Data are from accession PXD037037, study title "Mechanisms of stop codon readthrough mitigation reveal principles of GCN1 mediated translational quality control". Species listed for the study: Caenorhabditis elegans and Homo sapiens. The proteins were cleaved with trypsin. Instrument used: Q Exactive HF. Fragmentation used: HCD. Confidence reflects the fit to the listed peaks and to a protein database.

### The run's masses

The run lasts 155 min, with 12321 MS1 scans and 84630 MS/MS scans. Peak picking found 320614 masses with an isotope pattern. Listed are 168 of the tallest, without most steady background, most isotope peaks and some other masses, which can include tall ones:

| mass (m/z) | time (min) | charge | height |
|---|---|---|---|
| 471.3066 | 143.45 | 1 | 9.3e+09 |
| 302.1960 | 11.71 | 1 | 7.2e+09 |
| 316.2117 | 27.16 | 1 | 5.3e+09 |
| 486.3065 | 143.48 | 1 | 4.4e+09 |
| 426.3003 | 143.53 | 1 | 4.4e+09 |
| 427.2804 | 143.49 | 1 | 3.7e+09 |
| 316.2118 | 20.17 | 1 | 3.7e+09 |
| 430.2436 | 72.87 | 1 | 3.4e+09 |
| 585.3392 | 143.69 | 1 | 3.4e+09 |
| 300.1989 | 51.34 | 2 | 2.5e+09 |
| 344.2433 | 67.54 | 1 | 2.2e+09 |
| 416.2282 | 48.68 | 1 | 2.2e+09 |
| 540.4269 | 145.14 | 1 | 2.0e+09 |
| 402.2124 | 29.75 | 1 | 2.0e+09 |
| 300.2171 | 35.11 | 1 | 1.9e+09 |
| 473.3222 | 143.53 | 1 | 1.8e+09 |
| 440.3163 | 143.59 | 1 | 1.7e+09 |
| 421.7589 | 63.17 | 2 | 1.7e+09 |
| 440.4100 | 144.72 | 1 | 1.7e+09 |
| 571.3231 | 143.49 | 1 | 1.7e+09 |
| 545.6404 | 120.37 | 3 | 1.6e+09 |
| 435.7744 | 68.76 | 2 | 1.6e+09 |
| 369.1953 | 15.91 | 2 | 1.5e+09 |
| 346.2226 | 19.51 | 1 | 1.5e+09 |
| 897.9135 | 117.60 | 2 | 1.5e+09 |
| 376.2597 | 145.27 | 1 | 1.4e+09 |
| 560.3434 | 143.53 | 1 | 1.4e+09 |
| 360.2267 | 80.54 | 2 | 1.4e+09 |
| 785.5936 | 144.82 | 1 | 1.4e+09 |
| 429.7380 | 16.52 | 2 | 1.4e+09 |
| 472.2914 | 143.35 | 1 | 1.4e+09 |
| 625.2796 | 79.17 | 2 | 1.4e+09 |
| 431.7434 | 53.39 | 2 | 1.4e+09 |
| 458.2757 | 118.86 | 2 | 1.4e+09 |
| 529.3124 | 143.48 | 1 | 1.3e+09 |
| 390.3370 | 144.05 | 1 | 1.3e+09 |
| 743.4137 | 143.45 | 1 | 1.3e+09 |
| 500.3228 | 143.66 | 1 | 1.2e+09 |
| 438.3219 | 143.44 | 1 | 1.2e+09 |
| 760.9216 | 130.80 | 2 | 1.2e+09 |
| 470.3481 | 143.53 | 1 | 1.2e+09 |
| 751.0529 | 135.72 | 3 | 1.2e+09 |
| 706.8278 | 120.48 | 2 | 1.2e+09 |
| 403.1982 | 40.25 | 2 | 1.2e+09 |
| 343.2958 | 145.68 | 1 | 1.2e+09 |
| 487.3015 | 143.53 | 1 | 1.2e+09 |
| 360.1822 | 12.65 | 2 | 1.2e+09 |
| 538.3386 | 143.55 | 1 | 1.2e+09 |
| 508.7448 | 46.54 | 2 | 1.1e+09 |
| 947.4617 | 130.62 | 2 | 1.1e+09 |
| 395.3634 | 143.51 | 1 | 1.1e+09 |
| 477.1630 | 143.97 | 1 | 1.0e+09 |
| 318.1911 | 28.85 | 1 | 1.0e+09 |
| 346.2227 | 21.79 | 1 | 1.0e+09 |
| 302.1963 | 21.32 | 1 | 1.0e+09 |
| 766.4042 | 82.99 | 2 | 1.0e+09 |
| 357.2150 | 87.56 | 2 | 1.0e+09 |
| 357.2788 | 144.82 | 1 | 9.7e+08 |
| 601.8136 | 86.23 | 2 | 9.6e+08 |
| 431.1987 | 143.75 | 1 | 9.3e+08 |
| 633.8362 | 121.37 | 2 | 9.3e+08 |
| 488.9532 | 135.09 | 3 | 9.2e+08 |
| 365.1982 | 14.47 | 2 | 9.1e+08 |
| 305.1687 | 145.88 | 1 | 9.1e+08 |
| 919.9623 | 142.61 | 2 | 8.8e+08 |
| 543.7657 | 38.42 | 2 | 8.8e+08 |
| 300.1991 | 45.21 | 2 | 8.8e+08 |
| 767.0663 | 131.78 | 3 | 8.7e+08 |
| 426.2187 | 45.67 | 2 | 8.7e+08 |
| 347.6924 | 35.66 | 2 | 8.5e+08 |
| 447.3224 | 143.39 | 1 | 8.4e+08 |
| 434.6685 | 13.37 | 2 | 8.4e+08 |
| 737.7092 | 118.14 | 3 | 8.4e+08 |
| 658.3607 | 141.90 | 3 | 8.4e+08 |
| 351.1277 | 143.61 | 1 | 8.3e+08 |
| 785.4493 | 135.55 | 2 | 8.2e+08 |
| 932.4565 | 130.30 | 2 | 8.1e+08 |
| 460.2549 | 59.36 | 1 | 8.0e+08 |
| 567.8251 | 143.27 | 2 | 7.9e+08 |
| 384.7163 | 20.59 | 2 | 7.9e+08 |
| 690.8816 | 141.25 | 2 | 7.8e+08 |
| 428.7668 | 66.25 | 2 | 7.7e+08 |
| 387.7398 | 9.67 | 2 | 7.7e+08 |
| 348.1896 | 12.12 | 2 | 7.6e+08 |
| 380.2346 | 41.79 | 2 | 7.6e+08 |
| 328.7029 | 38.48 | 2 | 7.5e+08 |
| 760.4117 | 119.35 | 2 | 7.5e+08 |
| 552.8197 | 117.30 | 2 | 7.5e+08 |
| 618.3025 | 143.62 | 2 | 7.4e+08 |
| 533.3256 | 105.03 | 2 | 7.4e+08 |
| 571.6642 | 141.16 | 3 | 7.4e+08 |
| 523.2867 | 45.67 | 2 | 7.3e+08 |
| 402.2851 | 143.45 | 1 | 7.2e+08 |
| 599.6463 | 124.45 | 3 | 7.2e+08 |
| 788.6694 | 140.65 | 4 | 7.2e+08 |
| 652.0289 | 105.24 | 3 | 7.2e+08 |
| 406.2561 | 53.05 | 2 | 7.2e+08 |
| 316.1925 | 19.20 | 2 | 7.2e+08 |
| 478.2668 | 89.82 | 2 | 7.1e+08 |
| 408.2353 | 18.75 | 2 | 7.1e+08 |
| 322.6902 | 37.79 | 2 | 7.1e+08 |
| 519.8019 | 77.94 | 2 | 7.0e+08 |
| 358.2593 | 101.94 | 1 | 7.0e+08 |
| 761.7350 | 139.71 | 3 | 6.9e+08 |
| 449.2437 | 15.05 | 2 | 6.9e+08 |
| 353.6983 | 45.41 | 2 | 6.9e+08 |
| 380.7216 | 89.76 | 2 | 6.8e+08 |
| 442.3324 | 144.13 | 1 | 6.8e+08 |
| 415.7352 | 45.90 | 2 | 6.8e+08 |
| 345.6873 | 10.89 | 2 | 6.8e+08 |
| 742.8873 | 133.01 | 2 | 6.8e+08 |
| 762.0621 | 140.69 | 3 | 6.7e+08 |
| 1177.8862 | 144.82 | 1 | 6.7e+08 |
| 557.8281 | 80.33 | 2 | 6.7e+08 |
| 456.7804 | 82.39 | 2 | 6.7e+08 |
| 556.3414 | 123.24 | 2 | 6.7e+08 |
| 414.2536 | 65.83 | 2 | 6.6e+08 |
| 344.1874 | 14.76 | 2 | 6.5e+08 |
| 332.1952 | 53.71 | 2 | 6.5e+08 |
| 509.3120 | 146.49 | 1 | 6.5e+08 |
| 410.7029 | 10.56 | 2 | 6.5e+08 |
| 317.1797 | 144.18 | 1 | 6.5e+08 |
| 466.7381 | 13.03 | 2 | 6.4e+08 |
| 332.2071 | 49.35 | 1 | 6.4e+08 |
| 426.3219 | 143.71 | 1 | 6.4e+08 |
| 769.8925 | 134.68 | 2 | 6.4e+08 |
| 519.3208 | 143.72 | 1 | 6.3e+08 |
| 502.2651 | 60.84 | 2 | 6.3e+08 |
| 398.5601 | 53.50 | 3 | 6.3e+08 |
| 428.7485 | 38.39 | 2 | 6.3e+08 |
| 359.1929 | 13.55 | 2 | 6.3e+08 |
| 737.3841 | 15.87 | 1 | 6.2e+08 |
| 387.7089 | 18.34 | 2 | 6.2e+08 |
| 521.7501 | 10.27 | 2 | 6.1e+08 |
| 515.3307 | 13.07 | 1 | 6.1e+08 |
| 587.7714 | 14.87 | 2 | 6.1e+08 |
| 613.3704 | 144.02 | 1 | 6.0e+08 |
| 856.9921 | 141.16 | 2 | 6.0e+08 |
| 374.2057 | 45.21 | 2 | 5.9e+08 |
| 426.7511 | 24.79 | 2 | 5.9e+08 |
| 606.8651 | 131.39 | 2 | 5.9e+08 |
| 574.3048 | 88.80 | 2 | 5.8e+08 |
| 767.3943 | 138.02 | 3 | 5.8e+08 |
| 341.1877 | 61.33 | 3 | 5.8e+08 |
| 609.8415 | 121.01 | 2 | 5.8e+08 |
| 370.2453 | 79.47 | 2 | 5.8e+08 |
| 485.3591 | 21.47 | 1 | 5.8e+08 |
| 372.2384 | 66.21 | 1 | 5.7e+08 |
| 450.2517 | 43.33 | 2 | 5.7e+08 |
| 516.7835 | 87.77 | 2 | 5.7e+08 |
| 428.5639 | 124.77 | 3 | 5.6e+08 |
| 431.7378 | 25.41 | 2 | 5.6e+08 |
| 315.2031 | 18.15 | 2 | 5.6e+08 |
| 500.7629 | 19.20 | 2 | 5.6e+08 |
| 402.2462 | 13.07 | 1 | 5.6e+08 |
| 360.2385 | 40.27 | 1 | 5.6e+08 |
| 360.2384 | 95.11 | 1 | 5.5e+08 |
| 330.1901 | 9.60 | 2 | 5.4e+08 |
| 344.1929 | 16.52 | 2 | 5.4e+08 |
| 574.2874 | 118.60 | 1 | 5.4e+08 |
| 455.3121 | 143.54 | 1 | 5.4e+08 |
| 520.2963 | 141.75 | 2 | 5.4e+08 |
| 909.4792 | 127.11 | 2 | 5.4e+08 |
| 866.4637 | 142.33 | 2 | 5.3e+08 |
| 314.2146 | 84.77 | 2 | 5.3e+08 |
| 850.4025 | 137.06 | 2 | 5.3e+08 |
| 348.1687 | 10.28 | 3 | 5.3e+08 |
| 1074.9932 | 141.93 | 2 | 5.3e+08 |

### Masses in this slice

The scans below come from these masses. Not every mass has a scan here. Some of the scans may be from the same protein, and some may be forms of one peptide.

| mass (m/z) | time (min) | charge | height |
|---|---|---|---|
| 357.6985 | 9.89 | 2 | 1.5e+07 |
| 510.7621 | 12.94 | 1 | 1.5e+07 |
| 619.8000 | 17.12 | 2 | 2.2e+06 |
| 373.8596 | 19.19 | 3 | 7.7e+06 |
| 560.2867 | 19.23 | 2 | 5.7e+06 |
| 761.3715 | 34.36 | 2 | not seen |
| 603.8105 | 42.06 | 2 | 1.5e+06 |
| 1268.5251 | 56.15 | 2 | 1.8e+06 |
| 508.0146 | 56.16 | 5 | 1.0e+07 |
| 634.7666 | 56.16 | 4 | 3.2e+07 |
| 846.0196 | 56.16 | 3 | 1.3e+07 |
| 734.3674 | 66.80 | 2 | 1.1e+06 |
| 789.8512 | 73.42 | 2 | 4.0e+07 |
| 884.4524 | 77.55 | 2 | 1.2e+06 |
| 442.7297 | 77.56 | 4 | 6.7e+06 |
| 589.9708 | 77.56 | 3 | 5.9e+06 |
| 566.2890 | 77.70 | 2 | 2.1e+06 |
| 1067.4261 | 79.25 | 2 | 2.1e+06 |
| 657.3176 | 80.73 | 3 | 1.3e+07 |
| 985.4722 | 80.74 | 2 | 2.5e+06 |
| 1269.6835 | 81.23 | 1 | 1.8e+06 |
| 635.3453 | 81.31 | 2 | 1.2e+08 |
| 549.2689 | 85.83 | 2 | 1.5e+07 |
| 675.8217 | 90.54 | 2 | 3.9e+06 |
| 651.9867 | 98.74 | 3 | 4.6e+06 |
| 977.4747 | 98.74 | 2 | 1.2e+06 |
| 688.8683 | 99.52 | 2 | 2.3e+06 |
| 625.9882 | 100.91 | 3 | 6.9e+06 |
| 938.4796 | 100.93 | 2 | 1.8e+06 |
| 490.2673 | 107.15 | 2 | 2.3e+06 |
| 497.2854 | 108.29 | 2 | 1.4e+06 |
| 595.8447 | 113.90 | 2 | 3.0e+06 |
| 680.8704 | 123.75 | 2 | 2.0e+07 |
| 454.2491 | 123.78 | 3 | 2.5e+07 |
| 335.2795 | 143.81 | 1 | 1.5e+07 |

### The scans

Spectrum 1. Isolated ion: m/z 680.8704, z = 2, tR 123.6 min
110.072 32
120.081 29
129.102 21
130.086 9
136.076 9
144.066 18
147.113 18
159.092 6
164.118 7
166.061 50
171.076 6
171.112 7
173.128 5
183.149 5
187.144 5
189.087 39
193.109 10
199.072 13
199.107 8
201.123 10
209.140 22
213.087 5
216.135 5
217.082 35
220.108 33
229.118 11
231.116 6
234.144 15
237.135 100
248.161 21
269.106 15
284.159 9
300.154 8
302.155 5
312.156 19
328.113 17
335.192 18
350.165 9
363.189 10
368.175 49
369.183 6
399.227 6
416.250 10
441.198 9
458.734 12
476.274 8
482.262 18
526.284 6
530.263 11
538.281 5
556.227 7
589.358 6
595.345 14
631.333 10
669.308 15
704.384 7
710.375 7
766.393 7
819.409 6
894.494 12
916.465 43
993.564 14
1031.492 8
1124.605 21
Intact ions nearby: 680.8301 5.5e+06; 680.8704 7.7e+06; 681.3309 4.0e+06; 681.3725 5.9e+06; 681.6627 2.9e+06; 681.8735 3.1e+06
Call: VHMVAIDIFTSK - 99%
Assigned peaks:
imm(H) 110.072
imm(F) 120.081
y1-H2O 129.102
y1-NH3 130.086
y1 147.113
internal-TS-H2O 171.076
internal-VA 171.112
internal-TS 189.087
internal-ID-CO 201.123
a2 209.140
y2-H2O 216.135
internal-ID 229.118
internal-MV 231.116
y2 234.144
b2 237.135
internal-HM 269.106
internal-AID 300.154
internal-MVA 302.155
y3 335.192
b3-H2O 350.165
b3 368.175
internal-VAID 399.227
y4 482.262
b5 538.281
y5 595.345
y11++ 631.333
y6 710.375
b7 766.393
y8 894.494
y9 993.564
y10 1124.605
Likely co-fragmented peptide: DTLDPDDLLDTK, charge 2, m/z 680.83; its peaks: b2 217.082, y2 248.161, y3 363.189, y4 476.274, y5 589.358, y6 704.384, y7 819.409, y8 916.465, y9 1031.492

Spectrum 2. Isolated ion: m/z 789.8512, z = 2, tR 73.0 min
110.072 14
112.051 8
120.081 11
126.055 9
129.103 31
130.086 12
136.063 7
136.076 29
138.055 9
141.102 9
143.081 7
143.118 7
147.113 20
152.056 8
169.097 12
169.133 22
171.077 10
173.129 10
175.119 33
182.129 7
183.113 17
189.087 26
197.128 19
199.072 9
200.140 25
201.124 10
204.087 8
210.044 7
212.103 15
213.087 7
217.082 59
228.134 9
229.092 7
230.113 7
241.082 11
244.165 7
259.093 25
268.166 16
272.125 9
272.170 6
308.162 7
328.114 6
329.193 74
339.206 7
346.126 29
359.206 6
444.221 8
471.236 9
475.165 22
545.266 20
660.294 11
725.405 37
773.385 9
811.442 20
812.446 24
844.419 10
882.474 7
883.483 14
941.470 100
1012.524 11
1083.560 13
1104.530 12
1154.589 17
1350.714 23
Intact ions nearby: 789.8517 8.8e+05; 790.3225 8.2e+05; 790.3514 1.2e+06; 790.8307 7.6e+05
Call: unassigned

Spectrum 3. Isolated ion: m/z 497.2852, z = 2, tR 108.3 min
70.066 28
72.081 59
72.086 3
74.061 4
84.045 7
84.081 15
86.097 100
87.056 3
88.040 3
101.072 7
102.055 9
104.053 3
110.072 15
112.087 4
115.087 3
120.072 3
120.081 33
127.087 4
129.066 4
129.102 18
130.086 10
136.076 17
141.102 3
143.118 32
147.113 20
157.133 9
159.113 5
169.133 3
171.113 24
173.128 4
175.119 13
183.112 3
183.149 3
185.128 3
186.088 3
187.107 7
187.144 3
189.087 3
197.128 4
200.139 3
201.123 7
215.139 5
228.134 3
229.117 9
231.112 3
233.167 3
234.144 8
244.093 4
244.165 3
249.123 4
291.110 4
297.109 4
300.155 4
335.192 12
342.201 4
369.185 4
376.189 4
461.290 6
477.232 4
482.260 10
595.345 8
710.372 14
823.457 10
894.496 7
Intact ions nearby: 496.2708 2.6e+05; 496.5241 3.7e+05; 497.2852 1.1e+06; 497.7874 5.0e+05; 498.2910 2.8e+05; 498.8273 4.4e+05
Against scan 1, the neutral mass is about 367.17 Da lighter. Shared peaks include scan 1's y1, y2, y3, y4, y5, y6 and y8. Shifted by that mass: that scan's b5 to 171.113 (b2 here).
Call: VAIDIFTSK - 99%
Assigned peaks:
imm(V) 72.081
imm(T) 74.061
imm(K-NH3) 84.081
imm(L/I) 86.097
imm(D) 88.040
imm(F) 120.081
y1-H2O 129.102
y1-NH3 130.086
a2 143.118
y1 147.113
internal-AI-CO 157.133
b2 171.113
internal-AI 185.128
internal-TS 189.087
internal-ID-CO 201.123
internal-ID 229.117
internal-FT-H2O 231.112
y2 234.144
internal-FT 249.123
internal-AID 300.155
y3 335.192
internal-IDI 342.201
internal-DIF 376.189
internal-DIFT 477.232
y4 482.260
y5 595.345
y6 710.372
y7 823.457
y8 894.496

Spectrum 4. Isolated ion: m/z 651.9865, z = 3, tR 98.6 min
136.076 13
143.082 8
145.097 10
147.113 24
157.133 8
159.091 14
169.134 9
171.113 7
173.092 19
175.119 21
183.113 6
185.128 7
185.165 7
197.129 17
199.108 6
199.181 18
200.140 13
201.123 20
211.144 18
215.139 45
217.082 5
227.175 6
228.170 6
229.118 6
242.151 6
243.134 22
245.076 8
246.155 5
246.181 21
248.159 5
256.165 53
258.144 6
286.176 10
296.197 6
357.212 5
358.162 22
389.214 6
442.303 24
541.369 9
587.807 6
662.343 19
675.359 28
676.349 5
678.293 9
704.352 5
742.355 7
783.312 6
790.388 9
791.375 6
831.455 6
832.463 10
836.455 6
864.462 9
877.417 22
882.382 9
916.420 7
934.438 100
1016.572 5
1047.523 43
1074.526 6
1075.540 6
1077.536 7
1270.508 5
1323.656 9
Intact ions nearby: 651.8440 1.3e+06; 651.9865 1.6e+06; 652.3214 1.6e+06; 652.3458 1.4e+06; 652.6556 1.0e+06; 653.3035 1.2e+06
Call: LEDIC(cam)PSTHNMDVPVVK - 99%
Assigned peaks:
y1 147.113
a2 215.139
y2-H2O 228.170
b2 243.134
y2 246.181
internal-VPV 296.197
b3 358.162
y4 442.303
y5 541.369
y12++ 662.343
y13++ 742.355
y14-NH3++ 790.388
b8 916.420
y12 1323.656
Likely co-fragmented peptide: AAIIGSDGSVWAR, charge 2, m/z 651.84; its peaks: b2 143.082, y1 175.119, y2 246.155, b3 256.165, y6 675.359, y8 877.417, y9 934.438, y10 1047.523

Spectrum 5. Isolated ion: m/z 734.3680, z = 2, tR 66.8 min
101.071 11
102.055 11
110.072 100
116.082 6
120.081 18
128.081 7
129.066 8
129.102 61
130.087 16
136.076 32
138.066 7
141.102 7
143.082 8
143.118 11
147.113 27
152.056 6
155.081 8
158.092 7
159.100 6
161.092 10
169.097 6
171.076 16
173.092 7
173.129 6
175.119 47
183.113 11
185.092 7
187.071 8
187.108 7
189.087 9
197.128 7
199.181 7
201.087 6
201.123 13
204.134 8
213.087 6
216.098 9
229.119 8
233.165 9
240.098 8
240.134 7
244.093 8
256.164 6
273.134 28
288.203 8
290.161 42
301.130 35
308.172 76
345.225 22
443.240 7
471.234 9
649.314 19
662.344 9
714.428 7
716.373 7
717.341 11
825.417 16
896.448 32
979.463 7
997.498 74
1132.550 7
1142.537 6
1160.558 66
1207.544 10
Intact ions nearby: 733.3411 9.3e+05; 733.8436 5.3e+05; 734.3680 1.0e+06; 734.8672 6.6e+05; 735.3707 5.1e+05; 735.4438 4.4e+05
Call: GIHYTAYTSEGLR - 99%
Assigned peaks:
imm(E) 102.055
imm(H) 110.072
imm(Y) 136.076
a2 143.118
internal-TA-H2O 155.081
y1-NH3 158.092
internal-TS-CO 161.092
internal-TS-H2O 171.076
internal-TA 173.092
y1 175.119
internal-EG 187.071
internal-TS 189.087
internal-HY-CO 273.134
y2 288.203
b3-H2O 290.161
internal-HY 301.130
b3 308.172
y3 345.225
a4 443.240
b4 471.234
y11++ 649.314
y6 662.344
y7 825.417
y8 896.448
y9 997.498
y10 1160.558

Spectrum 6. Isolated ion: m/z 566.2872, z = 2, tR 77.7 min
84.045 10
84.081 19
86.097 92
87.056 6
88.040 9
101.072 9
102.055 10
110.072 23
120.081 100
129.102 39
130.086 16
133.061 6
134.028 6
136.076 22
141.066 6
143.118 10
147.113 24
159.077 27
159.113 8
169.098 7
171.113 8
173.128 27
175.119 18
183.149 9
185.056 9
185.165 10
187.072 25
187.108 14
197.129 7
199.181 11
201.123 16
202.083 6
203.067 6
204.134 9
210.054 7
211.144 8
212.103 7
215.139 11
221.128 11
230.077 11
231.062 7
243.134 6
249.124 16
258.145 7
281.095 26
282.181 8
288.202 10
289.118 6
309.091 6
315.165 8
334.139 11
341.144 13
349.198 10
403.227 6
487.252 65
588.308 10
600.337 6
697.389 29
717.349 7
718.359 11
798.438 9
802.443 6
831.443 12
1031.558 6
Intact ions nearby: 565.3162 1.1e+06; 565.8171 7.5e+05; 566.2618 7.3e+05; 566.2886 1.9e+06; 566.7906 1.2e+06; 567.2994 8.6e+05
Call: DAFTPLPNEK - 99%
Assigned peaks:
imm(E-H2O) 84.045
imm(K-NH3) 84.081
imm(L/I) 86.097
imm(N) 87.056
a1 88.040
imm(E) 102.055
imm(F) 120.081
y1-H2O 129.102
y1-NH3 130.086
y1 147.113
a2 159.077
internal-PL-CO 183.149
b2 187.072
internal-PL 211.144
internal-PN 212.103
internal-FT-CO 221.128
internal-FT 249.124
y2-H2O 258.145
b3 334.139
internal-PNE 341.144
y6++ 349.198
y4 487.252
y5 600.337
y6 697.389
y7 798.438

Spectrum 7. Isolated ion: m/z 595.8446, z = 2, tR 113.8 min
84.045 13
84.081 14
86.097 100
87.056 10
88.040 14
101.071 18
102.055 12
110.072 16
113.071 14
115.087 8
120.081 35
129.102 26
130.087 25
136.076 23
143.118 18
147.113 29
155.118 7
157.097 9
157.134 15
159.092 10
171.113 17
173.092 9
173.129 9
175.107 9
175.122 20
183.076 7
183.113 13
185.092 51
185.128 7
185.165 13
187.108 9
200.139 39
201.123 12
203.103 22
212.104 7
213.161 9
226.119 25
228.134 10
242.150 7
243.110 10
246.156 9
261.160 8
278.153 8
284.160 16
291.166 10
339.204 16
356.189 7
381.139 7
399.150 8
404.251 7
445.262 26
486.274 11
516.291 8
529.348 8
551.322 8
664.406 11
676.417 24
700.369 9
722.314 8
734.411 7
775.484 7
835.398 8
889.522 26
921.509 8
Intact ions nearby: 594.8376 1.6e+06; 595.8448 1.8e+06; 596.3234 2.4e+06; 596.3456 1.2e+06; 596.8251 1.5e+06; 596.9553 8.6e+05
Call: TTVPQLFISGK - 99%
Assigned peaks:
imm(Q-NH3) 84.045
imm(K-NH3) 84.081
imm(L/I) 86.097
imm(Q) 101.071
imm(F) 120.081
y1-H2O 129.102
y1-NH3 130.087
y1 147.113
internal-TV-CO 173.129
a2 175.107
internal-TV-H2O 183.113
b2-H2O 185.092
y2-NH3 187.108
internal-TV 201.123
b2 203.103
internal-PQ 226.119
internal-QL 242.150
internal-LF 261.160
b3-H2O 284.160
y3 291.166
internal-PQL 339.204
y4 404.251
y8++ 445.262
y9-NH3++ 486.274
y5 551.322
y6 664.406
y8 889.522

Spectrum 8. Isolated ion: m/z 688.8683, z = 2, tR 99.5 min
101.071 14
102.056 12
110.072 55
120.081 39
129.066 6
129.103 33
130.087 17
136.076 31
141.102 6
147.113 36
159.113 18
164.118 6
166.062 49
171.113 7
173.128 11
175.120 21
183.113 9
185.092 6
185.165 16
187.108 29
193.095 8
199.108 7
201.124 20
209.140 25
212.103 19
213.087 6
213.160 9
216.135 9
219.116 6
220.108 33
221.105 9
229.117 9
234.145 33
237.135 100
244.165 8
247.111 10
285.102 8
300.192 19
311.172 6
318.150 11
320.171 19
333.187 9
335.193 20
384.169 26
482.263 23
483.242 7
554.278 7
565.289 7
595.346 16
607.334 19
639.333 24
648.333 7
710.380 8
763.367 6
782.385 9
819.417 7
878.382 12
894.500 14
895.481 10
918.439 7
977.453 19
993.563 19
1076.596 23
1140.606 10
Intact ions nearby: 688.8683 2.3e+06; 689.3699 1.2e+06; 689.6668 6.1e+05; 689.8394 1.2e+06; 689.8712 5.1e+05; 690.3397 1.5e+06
Relative to scan 1, this peptide measures about 16.00 Da heavier. The peaks in common include that scan's y1, y2, y3, y4, y5, y6, y8 and y9. Moved by the same mass, divided by the ion's charge: scan 1's b3 to 384.169, b5 to 554.278, b7 to 782.385, y10 to 1140.606, y11++ to 639.333.
Call: VHM(ox)VAIDIFTSK - 99%
Assigned peaks:
imm(H) 110.072
imm(F) 120.081
y1-H2O 129.103
y1-NH3 130.087
y1 147.113
internal-VA 171.113
internal-ID-CO 201.124
a2 209.140
y2-H2O 216.135
internal-M(ox)V-CO 219.116
internal-ID 229.117
y2 234.145
b2 237.135
internal-M(ox)V 247.111
internal-HM(ox) 285.102
internal-M(ox)VA 318.150
b3-CH4SO 320.171
y3 335.193
b3 384.169
y4 482.263
b4 483.242
b5 554.278
y5 595.346
y11-CH4SO++ 607.334
y11++ 639.333
y6 710.380
b7 782.385
y8 894.500
b8 895.481
y9 993.563
y10-CH4SO 1076.596
y10 1140.606
Likely co-fragmented peptide: SVLVVDDISDTGR, charge 2, m/z 688.36; its peaks: y1 175.120, b2 187.108, b3 300.192, y3 333.187, y6 648.333, y8 878.382, y9 977.453

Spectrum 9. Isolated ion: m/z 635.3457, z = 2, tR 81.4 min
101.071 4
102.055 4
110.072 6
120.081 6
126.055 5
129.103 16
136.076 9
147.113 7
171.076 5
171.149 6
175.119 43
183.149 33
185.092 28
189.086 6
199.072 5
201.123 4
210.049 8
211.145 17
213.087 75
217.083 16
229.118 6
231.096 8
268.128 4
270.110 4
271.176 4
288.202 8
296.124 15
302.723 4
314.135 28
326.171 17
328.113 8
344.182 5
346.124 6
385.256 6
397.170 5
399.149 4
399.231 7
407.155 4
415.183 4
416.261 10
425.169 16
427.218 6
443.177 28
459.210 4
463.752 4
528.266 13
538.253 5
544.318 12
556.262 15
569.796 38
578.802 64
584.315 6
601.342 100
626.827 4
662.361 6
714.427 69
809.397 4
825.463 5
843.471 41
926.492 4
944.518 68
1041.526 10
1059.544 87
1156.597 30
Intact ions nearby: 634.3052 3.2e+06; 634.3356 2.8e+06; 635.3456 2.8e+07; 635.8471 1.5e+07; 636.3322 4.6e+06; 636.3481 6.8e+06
Call: LPDTELGQQIR - 99%
Assigned peaks:
imm(Q) 101.071
imm(E) 102.055
y1 175.119
a2 183.149
internal-PD-CO 185.092
b2 211.145
internal-PD 213.087
internal-TE 231.096
y2-NH3 271.176
y2 288.202
internal-PDT-H2O 296.124
internal-PDT 314.135
b3 326.171
internal-TEL 344.182
y3 416.261
b4 427.218
internal-PDTE 443.177
y8-H2O++ 463.752
a5 528.266
b5-H2O 538.253
y4 544.318
b5 556.262
y10-H2O++ 569.796
y10++ 578.802
y5-NH3 584.315
y5 601.342
parent-NH3++ 626.827
y6 714.427
y7-H2O 825.463
y7 843.471
y8 944.518
y9-H2O 1041.526
y9 1059.544
y10 1156.597
Likely co-fragmented peptide: TDELM(ox)YNPIR, charge 2, m/z 634.30; its peaks: b2 217.083, b3 346.124, y3 385.256, b4 459.210, y5 662.361, y6 809.397

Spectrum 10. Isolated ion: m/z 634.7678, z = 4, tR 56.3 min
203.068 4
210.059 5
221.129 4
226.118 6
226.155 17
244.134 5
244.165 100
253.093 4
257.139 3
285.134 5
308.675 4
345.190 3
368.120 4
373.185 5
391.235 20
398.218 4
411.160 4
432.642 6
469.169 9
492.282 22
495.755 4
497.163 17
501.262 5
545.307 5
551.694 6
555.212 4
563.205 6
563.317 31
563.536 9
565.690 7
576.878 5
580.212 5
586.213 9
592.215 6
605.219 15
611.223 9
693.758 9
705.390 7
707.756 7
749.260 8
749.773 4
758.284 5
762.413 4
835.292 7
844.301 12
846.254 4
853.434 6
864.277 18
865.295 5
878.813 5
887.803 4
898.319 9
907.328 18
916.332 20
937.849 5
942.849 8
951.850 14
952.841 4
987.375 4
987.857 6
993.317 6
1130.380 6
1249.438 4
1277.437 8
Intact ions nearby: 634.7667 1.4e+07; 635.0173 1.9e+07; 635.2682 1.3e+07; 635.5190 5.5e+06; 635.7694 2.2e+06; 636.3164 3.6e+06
Call: (ac)-SDDHHDDEHFHTGDSGAAATFPK - 99%
Assigned peaks:
internal-DS 203.068
y2-H2O 226.155
y2 244.165
internal-DH 253.093
internal-HF-CO 257.139
internal-HF 285.134
y6-H2O++ 308.675
internal-DDH 368.120
y3 391.235
internal-HTGD 411.160
b7++ 432.642
a4 469.169
y4 492.282
b4 497.163
y5-H2O 545.307
b14+++ 563.205
y5 563.317
b14+++ M+1 563.536
b9++ 565.690
b15+++ 592.215
b16+++ 611.223
y7 705.390
b11++ 707.756
b12++ 758.284
y8 762.413
b14-H2O++ 835.292
b14++ 844.301
b7 864.277
b15-H2O++ 878.813
b16-H2O++ 907.328
b16++ 916.332
b17-H2O++ 942.849
b17++ 951.850
b18++ 987.375
b8 993.317
b9 1130.380
b10 1277.437

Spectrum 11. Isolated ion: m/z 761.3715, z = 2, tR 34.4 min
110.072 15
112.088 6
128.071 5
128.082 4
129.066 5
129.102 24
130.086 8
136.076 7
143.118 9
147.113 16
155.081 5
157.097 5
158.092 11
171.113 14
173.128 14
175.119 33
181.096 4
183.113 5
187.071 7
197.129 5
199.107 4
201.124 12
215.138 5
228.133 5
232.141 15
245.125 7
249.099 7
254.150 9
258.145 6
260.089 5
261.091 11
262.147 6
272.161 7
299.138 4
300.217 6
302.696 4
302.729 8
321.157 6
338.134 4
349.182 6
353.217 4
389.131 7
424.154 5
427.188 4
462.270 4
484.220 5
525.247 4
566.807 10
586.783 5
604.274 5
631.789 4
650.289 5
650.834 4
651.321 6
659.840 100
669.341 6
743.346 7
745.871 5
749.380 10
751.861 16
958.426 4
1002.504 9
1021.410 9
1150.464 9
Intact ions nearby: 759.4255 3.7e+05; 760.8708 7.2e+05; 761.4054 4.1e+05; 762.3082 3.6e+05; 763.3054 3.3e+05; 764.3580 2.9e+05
Call: SDGELNRGETLSSR via the M+1 peak - 99%
Assigned peaks:
imm(R-NH3) 112.088
y1-NH3 158.092
internal-LS-CO 173.128
y1 175.119
internal-LS-H2O 183.113
internal-GE 187.071
internal-TL-H2O 197.129
internal-LS 201.124
internal-TL 215.138
internal-LN 228.133
y2-NH3 245.125
b3 260.089
y2 262.147
y3 349.182
b4 389.131
y4 462.270
y10++ 566.807
b11++ 586.783
y12-H2O++ 650.834
y12-NH3++ 651.321
y12++ 659.840
y7 749.380
parent-H2O++ 751.861
b9 958.426
y9-NH3 1002.504

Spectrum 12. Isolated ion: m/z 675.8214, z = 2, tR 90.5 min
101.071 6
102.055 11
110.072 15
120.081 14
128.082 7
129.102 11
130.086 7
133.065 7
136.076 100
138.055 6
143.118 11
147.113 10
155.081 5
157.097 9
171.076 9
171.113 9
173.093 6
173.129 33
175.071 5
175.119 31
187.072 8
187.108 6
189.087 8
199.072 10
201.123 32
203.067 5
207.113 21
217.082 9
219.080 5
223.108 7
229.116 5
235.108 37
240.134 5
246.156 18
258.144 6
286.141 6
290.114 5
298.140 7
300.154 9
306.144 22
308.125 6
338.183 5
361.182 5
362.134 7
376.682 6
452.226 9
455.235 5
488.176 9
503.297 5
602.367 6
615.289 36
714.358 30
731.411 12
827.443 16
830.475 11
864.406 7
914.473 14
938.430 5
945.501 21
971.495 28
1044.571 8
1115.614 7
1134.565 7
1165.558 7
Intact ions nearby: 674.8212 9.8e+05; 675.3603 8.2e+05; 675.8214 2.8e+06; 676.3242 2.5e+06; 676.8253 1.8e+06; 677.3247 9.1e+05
Call: ESYGSLVYNYR - 99%
Assigned peaks:
a1 102.055
imm(Y) 136.076
y1 175.119
a2 189.087
b2-H2O 199.072
b2 217.082
internal-GSL-H2O 240.134
internal-GSL 258.144
internal-SYG-H2O 290.114
internal-SYG 308.125
y2 338.183
b3-H2O 362.134
y3 452.226
y4 615.289
y5 714.358
y6 827.443
y7 914.473
y8 971.495
y9 1134.565

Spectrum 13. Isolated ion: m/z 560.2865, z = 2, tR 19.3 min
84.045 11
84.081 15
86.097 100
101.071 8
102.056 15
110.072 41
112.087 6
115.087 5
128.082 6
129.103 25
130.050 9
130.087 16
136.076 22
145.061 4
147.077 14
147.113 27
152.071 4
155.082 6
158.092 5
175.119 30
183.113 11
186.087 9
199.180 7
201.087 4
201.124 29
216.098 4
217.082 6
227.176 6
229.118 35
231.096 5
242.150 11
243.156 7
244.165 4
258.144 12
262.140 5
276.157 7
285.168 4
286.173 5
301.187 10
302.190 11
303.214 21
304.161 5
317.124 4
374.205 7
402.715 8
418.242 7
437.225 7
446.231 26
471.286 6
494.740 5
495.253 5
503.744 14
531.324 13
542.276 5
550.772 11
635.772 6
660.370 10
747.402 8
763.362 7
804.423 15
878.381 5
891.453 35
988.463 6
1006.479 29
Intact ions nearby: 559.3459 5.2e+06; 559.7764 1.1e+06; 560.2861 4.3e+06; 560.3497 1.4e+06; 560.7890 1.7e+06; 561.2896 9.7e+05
Call: IDSGSEIDRK - 99%
Assigned peaks:
imm(E-H2O) 84.045
imm(K-NH3) 84.081
imm(L/I) 86.097
imm(E) 102.056
imm(R-NH3) 112.087
y1-H2O 129.103
y1-NH3 130.087
internal-SG 145.061
y1 147.113
a2 201.124
internal-SE 217.082
b2 229.118
y2 303.214
y6++ 374.205
y7++ 402.715
y3 418.242
y8-H2O++ 437.225
y8++ 446.231
y9-H2O++ 494.740
y9++ 503.744
y4 531.324
y5 660.370
y6 747.402
y7 804.423
y8 891.453
y9-H2O 988.463
y9 1006.479

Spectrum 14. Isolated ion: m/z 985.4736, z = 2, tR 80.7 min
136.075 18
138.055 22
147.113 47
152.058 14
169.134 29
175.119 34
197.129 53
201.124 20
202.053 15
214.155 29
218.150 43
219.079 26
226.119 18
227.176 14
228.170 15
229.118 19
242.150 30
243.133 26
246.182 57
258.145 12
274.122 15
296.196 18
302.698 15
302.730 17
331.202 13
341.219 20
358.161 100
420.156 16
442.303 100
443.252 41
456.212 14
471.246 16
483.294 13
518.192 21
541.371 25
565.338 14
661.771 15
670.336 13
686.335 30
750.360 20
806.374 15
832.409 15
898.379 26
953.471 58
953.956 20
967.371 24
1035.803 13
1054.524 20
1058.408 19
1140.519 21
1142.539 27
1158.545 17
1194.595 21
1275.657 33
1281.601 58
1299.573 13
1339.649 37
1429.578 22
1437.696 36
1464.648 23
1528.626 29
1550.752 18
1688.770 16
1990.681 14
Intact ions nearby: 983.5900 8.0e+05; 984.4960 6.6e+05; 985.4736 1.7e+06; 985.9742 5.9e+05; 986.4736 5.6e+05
Relative to scan 4, this peptide measures about 15.99 Da heavier. Recurring here: that scan's b2, b3, y1, y2, y4 and y5. Shifted by that mass, divided by the ion's charge: scan 4's y12 to 1339.649, y12++ to 670.336, y13++ to 750.360.
Call: LEDIC(cam)PSTHNM(ox)DVPVVK - 95%
Assigned peaks:
y1 147.113
y2-H2O 228.170
b2 243.133
y2 246.182
internal-VPV 296.196
b3 358.161
y4 442.303
a4 443.252
b4 471.246
internal-EDIC(cam) 518.192
y5 541.371
y12++ 670.336
y13++ 750.360
parent-CH4SO++ 953.471
y9 1054.524
y12 1339.649
b12 1429.578
b13-CH4SO 1464.648
b13 1528.626

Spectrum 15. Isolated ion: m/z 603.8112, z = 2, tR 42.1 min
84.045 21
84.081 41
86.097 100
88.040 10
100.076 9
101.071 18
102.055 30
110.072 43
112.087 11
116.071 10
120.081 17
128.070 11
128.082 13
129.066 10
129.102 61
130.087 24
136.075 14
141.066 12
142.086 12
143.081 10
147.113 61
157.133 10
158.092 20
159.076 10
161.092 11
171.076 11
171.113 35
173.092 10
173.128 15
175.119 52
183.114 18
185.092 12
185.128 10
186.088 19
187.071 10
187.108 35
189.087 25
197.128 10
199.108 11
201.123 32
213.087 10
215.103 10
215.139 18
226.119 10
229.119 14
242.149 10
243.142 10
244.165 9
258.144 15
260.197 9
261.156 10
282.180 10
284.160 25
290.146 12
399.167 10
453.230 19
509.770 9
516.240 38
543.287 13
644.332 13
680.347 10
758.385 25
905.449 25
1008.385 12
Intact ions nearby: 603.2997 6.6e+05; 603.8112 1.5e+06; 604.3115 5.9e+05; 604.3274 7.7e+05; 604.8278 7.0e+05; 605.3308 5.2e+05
Call: TSLFNKPEDR - 99%
Assigned peaks:
imm(E-H2O) 84.045
imm(K-NH3) 84.081
imm(L/I) 86.097
imm(D) 88.040
imm(E) 102.055
imm(R-NH3) 112.087
imm(F) 120.081
y1-NH3 158.092
a2 161.092
b2-H2O 171.076
y1 175.119
b2 189.087
b3-H2O 284.160
y2 290.146
y7++ 453.230
y8++ 509.770
y4 516.240
y5 644.332
y6 758.385
y7 905.449

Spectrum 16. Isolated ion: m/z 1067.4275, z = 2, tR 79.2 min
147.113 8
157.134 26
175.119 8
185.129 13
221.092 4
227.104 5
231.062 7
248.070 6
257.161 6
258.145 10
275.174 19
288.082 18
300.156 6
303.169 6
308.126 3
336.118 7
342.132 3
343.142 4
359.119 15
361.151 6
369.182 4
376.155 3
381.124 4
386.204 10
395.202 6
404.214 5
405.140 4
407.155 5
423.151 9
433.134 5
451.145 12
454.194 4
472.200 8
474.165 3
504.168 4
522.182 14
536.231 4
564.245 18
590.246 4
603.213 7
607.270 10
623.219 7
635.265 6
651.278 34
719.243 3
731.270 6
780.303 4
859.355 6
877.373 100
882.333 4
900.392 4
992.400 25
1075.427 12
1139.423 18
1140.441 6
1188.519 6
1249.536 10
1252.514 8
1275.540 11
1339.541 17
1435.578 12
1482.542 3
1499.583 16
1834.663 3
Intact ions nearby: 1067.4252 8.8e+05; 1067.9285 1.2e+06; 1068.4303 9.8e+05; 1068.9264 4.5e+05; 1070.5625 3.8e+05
Call: AIDDGYC(cam)SLM(ox)DPESC(cam)EQK - 99%
Assigned peaks:
y1 147.113
a2 157.134
b2 185.129
internal-GY 221.092
internal-PE 227.104
internal-DD 231.062
internal-C(cam)S 248.070
y2-H2O 257.161
y2-NH3 258.145
y2 275.174
internal-DDG 288.082
b3 300.156
internal-DGY 336.118
internal-DPE 342.132
internal-LM(ox)D 376.155
internal-GYC(cam) 381.124
y3-H2O 386.204
y3 404.214
internal-DDGY 451.145
b5-H2O 454.194
b5 472.200
internal-PESC(cam) 474.165
y4 564.245
internal-PESC(cam)E 603.213
a6 607.270
b6 635.265
y5 651.278
internal-PESC(cam)EQ 731.270
y7-H2O 859.355
y7 877.373
b8 882.333
y8 992.400
y9 1139.423
y10-CH4SO 1188.519
y10 1252.514
y11 1339.541
y12-CH4SO 1435.578
y12-NH3 1482.542
y12 1499.583

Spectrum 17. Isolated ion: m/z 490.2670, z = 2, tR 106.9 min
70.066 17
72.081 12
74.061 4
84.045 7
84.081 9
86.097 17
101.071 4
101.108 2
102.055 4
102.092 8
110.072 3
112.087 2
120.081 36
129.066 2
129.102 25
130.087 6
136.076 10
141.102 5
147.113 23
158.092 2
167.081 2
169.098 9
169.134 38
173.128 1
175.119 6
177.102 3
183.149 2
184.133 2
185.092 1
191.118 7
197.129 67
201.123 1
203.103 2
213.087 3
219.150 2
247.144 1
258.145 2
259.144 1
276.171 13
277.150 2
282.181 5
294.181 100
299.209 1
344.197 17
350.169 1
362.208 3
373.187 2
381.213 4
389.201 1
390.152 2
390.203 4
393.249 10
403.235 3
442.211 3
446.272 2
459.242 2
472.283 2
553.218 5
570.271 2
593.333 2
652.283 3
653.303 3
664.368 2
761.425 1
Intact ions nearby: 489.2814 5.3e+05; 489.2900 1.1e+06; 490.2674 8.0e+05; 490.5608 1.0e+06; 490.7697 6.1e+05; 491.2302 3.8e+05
Call: not identified

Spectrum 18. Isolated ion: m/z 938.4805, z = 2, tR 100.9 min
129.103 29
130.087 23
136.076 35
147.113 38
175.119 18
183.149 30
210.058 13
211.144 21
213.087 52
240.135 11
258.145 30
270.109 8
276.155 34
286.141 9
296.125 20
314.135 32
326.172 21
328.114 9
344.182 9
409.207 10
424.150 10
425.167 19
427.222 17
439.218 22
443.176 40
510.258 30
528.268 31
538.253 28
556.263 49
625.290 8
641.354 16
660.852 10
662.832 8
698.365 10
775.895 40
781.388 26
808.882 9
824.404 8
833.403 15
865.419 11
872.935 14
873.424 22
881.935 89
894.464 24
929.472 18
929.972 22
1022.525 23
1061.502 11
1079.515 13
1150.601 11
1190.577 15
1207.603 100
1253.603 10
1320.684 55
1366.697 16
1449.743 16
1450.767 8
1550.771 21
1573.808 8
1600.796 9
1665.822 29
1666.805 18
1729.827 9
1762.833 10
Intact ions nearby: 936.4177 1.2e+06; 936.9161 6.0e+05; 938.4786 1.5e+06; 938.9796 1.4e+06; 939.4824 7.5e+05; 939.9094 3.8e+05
Against scan 9, the neutral mass is about 606.27 Da heavier. The peaks in common include scan 9's b2, b3, b4 and b5. Shifted by that mass: that scan's y1 to 781.388 (y6 here), y2 to 894.464 (y7 here), y3 to 1022.525 (y8 here), y4 to 1150.601 (y9 here), y5 to 1207.603 (y10 here).
Call: LPDTELGQQIRDAYEK - 99%
Assigned peaks:
y1-H2O 129.103
y1-NH3 130.087
imm(Y) 136.076
y1 147.113
a2 183.149
b2 211.144
internal-PD 213.087
y2-H2O 258.145
y2 276.155
internal-PDT-H2O 296.125
internal-PDT 314.135
b3 326.172
internal-TEL 344.182
b4-H2O 409.207
b4 427.222
y3 439.218
internal-PDTE 443.176
y4 510.258
a5 528.268
b5-H2O 538.253
b5 556.263
y5 625.290
y11++ 660.852
y13++ 775.895
y6 781.388
y14-H2O++ 824.404
y14++ 833.403
b15++ 865.419
y15-H2O++ 872.935
y15-NH3++ 873.424
y15++ 881.935
y7 894.464
parent-H2O++ 929.472
parent-NH3++ 929.972
y8 1022.525
y9 1150.601
y10-NH3 1190.577
y10 1207.603
y11 1320.684
b12 1366.697
y12 1449.743
y13 1550.771
b14 1600.796
y14 1665.822
b15 1729.827
y15 1762.833

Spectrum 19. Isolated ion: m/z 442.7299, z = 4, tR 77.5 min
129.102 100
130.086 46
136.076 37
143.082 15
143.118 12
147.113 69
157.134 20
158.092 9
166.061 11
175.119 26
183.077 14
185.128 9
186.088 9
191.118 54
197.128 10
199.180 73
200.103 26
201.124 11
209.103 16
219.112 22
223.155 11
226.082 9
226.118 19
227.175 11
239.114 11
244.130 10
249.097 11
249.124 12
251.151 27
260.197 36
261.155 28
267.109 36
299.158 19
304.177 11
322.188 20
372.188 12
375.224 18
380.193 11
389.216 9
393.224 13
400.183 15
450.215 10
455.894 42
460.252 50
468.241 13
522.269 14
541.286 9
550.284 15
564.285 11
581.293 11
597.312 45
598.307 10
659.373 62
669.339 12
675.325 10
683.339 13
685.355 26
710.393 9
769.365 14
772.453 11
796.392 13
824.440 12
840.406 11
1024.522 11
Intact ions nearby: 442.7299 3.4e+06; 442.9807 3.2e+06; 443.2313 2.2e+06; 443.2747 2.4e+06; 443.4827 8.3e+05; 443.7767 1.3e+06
Call: FAALHEFQNLHAQNK - 99%
Assigned peaks:
y1-H2O 129.102
y1-NH3 130.086
y1 147.113
a2 191.118
b2 219.112
y2-NH3 244.130
y2 261.155
y5++ 299.158
internal-ALH 322.188
y3-NH3 372.188
internal-LHE 380.193
y3 389.216
internal-AALH 393.224
y11+++ 455.894
y4 460.252
y8-NH3++ 468.241
y9++ 550.284
y5 597.312
b6 669.339
y11++ 683.339
y6 710.393
y7 824.440

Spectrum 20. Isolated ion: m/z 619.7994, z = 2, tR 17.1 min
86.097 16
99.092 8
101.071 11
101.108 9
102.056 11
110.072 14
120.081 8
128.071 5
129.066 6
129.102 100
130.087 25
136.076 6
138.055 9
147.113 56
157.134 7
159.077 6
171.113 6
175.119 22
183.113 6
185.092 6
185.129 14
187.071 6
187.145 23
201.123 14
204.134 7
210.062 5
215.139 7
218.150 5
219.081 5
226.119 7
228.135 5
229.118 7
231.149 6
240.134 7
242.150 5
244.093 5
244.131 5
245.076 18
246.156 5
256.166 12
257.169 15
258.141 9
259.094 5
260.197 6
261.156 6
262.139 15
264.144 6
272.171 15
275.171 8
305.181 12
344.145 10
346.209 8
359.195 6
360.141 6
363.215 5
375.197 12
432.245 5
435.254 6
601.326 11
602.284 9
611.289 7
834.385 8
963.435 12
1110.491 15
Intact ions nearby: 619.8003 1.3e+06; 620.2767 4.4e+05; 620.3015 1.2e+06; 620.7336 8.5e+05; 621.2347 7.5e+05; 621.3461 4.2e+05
Call: KFETEEEAQK - 99%
Assigned peaks:
imm(Q) 101.071
a1 101.108
imm(E) 102.056
imm(F) 120.081
y1-H2O 129.102
y1-NH3 130.087
y1 147.113
y2 275.171
y3 346.209
internal-ETE 360.141
parent-NH3++ 611.289
y7 834.385
y8 963.435
y9 1110.491

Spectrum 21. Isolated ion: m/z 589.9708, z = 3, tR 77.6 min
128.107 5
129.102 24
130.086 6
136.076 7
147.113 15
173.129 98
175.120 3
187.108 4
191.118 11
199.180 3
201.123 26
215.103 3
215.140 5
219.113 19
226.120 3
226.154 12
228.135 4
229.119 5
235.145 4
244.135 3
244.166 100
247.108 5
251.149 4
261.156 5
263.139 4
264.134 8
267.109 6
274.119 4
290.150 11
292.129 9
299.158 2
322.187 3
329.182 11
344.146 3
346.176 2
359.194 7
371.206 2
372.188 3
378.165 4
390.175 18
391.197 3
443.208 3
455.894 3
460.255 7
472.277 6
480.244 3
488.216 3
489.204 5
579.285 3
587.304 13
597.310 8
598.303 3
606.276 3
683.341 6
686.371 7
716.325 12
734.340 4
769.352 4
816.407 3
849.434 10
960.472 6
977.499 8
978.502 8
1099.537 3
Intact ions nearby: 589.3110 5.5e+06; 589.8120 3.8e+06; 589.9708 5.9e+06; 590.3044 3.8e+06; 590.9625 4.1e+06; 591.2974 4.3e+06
Same neutral mass as scan 19, at another charge and at about the same time. The peaks in common include scan 19's b2, y1, y2, y4, y5, y5++ and y11++.
Call: FAALHEFQNLHAQNK - 99%
Assigned peaks:
y1-H2O 129.102
y1-NH3 130.086
y1 147.113
a2 191.118
b2 219.113
y2 261.156
b3 290.150
y5++ 299.158
y3-H2O 371.206
y3-NH3 372.188
y4 460.255
y5 597.310
y11++ 683.341
b7 816.407

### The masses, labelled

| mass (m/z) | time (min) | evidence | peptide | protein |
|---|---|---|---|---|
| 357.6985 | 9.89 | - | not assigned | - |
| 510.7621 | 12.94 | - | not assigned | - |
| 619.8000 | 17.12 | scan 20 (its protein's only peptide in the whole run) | KFETEEEAQK | rnh-1.0 (rests on one peptide) |
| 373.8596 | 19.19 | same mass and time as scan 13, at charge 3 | IDSGSEIDRK | ddo-3 |
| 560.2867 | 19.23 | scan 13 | IDSGSEIDRK | ddo-3 |
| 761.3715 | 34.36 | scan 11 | SDGELNRGETLSSR via the M+1 peak | aat-9 |
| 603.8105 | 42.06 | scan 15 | TSLFNKPEDR | gsy-1 |
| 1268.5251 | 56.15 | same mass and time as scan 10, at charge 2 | (ac)-SDDHHDDEHFHTGDSGAAATFPK | iff-2 |
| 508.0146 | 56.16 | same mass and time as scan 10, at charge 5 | (ac)-SDDHHDDEHFHTGDSGAAATFPK | iff-2 |
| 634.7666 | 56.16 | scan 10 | (ac)-SDDHHDDEHFHTGDSGAAATFPK | iff-2 |
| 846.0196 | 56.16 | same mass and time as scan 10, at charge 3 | (ac)-SDDHHDDEHFHTGDSGAAATFPK | iff-2 |
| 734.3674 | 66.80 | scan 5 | GIHYTAYTSEGLR | ddo-3 |
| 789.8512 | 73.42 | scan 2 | not assigned | - |
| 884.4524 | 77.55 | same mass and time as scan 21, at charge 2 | FAALHEFQNLHAQNK | gsy-1 |
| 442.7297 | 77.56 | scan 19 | FAALHEFQNLHAQNK | gsy-1 |
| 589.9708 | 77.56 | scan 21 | FAALHEFQNLHAQNK | gsy-1 |
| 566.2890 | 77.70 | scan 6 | DAFTPLPNEK | aat-9 |
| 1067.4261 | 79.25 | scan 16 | AIDDGYC(cam)SLM(ox)DPESC(cam)EQK | iff-2 |
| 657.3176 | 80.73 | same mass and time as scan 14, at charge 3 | LEDIC(cam)PSTHNM(ox)DVPVVK | iff-2 (or a close relative) |
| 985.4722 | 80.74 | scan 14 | LEDIC(cam)PSTHNM(ox)DVPVVK | iff-2 (or a close relative) |
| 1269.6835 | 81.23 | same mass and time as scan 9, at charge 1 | LPDTELGQQIR | iff-2 |
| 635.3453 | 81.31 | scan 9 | LPDTELGQQIR | iff-2 |
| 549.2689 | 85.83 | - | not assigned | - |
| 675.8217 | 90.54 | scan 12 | ESYGSLVYNYR | ddo-3 |
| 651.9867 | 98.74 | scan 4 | LEDIC(cam)PSTHNMDVPVVK | iff-2 (or a close relative) |
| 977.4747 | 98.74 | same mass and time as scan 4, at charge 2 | LEDIC(cam)PSTHNMDVPVVK | iff-2 (or a close relative) |
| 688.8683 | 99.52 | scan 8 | VHM(ox)VAIDIFTSK | iff-2 |
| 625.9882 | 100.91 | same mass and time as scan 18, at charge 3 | LPDTELGQQIRDAYEK | iff-2 |
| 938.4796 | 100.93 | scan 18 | LPDTELGQQIRDAYEK | iff-2 |
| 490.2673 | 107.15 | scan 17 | not assigned | - |
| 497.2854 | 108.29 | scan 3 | VAIDIFTSK | iff-2 |
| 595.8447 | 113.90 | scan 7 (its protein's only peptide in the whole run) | TTVPQLFISGK | F10D7.3 (rests on one peptide) |
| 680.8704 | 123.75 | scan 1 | VHMVAIDIFTSK | iff-2 |
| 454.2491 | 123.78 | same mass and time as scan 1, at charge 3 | VHMVAIDIFTSK | iff-2 |
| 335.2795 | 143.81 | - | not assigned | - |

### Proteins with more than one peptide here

- Scans 1, 3, 4, 8, 9, 10, 14, 16 and 18: 7 peptides of Eukaryotic translation initiation factor 5A-2 (iff-2, Q20751). These scans cover residues 2-24, 60-71, 73-89, 97-114 and 119-134 of its 161 residues. 1 of the peptides could also come from a close relative.
- Scans 5, 12 and 13: 3 peptides of D-aspartate oxidase 3 (ddo-3, O01739). These scans cover residues 72-81, 123-133 and 157-169 of its 383 residues.
- Scans 6 and 11: 2 peptides of Amino acid transporter (aat-9, Q9NA91). These scans cover residues 205-214 and 494-507 of its 541 residues.
- Scans 15, 19 and 21: 2 peptides of Glycogen [starch] synthase (gsy-1, Q9U2D9). These scans cover residues 305-319 and 484-493 of its 672 residues.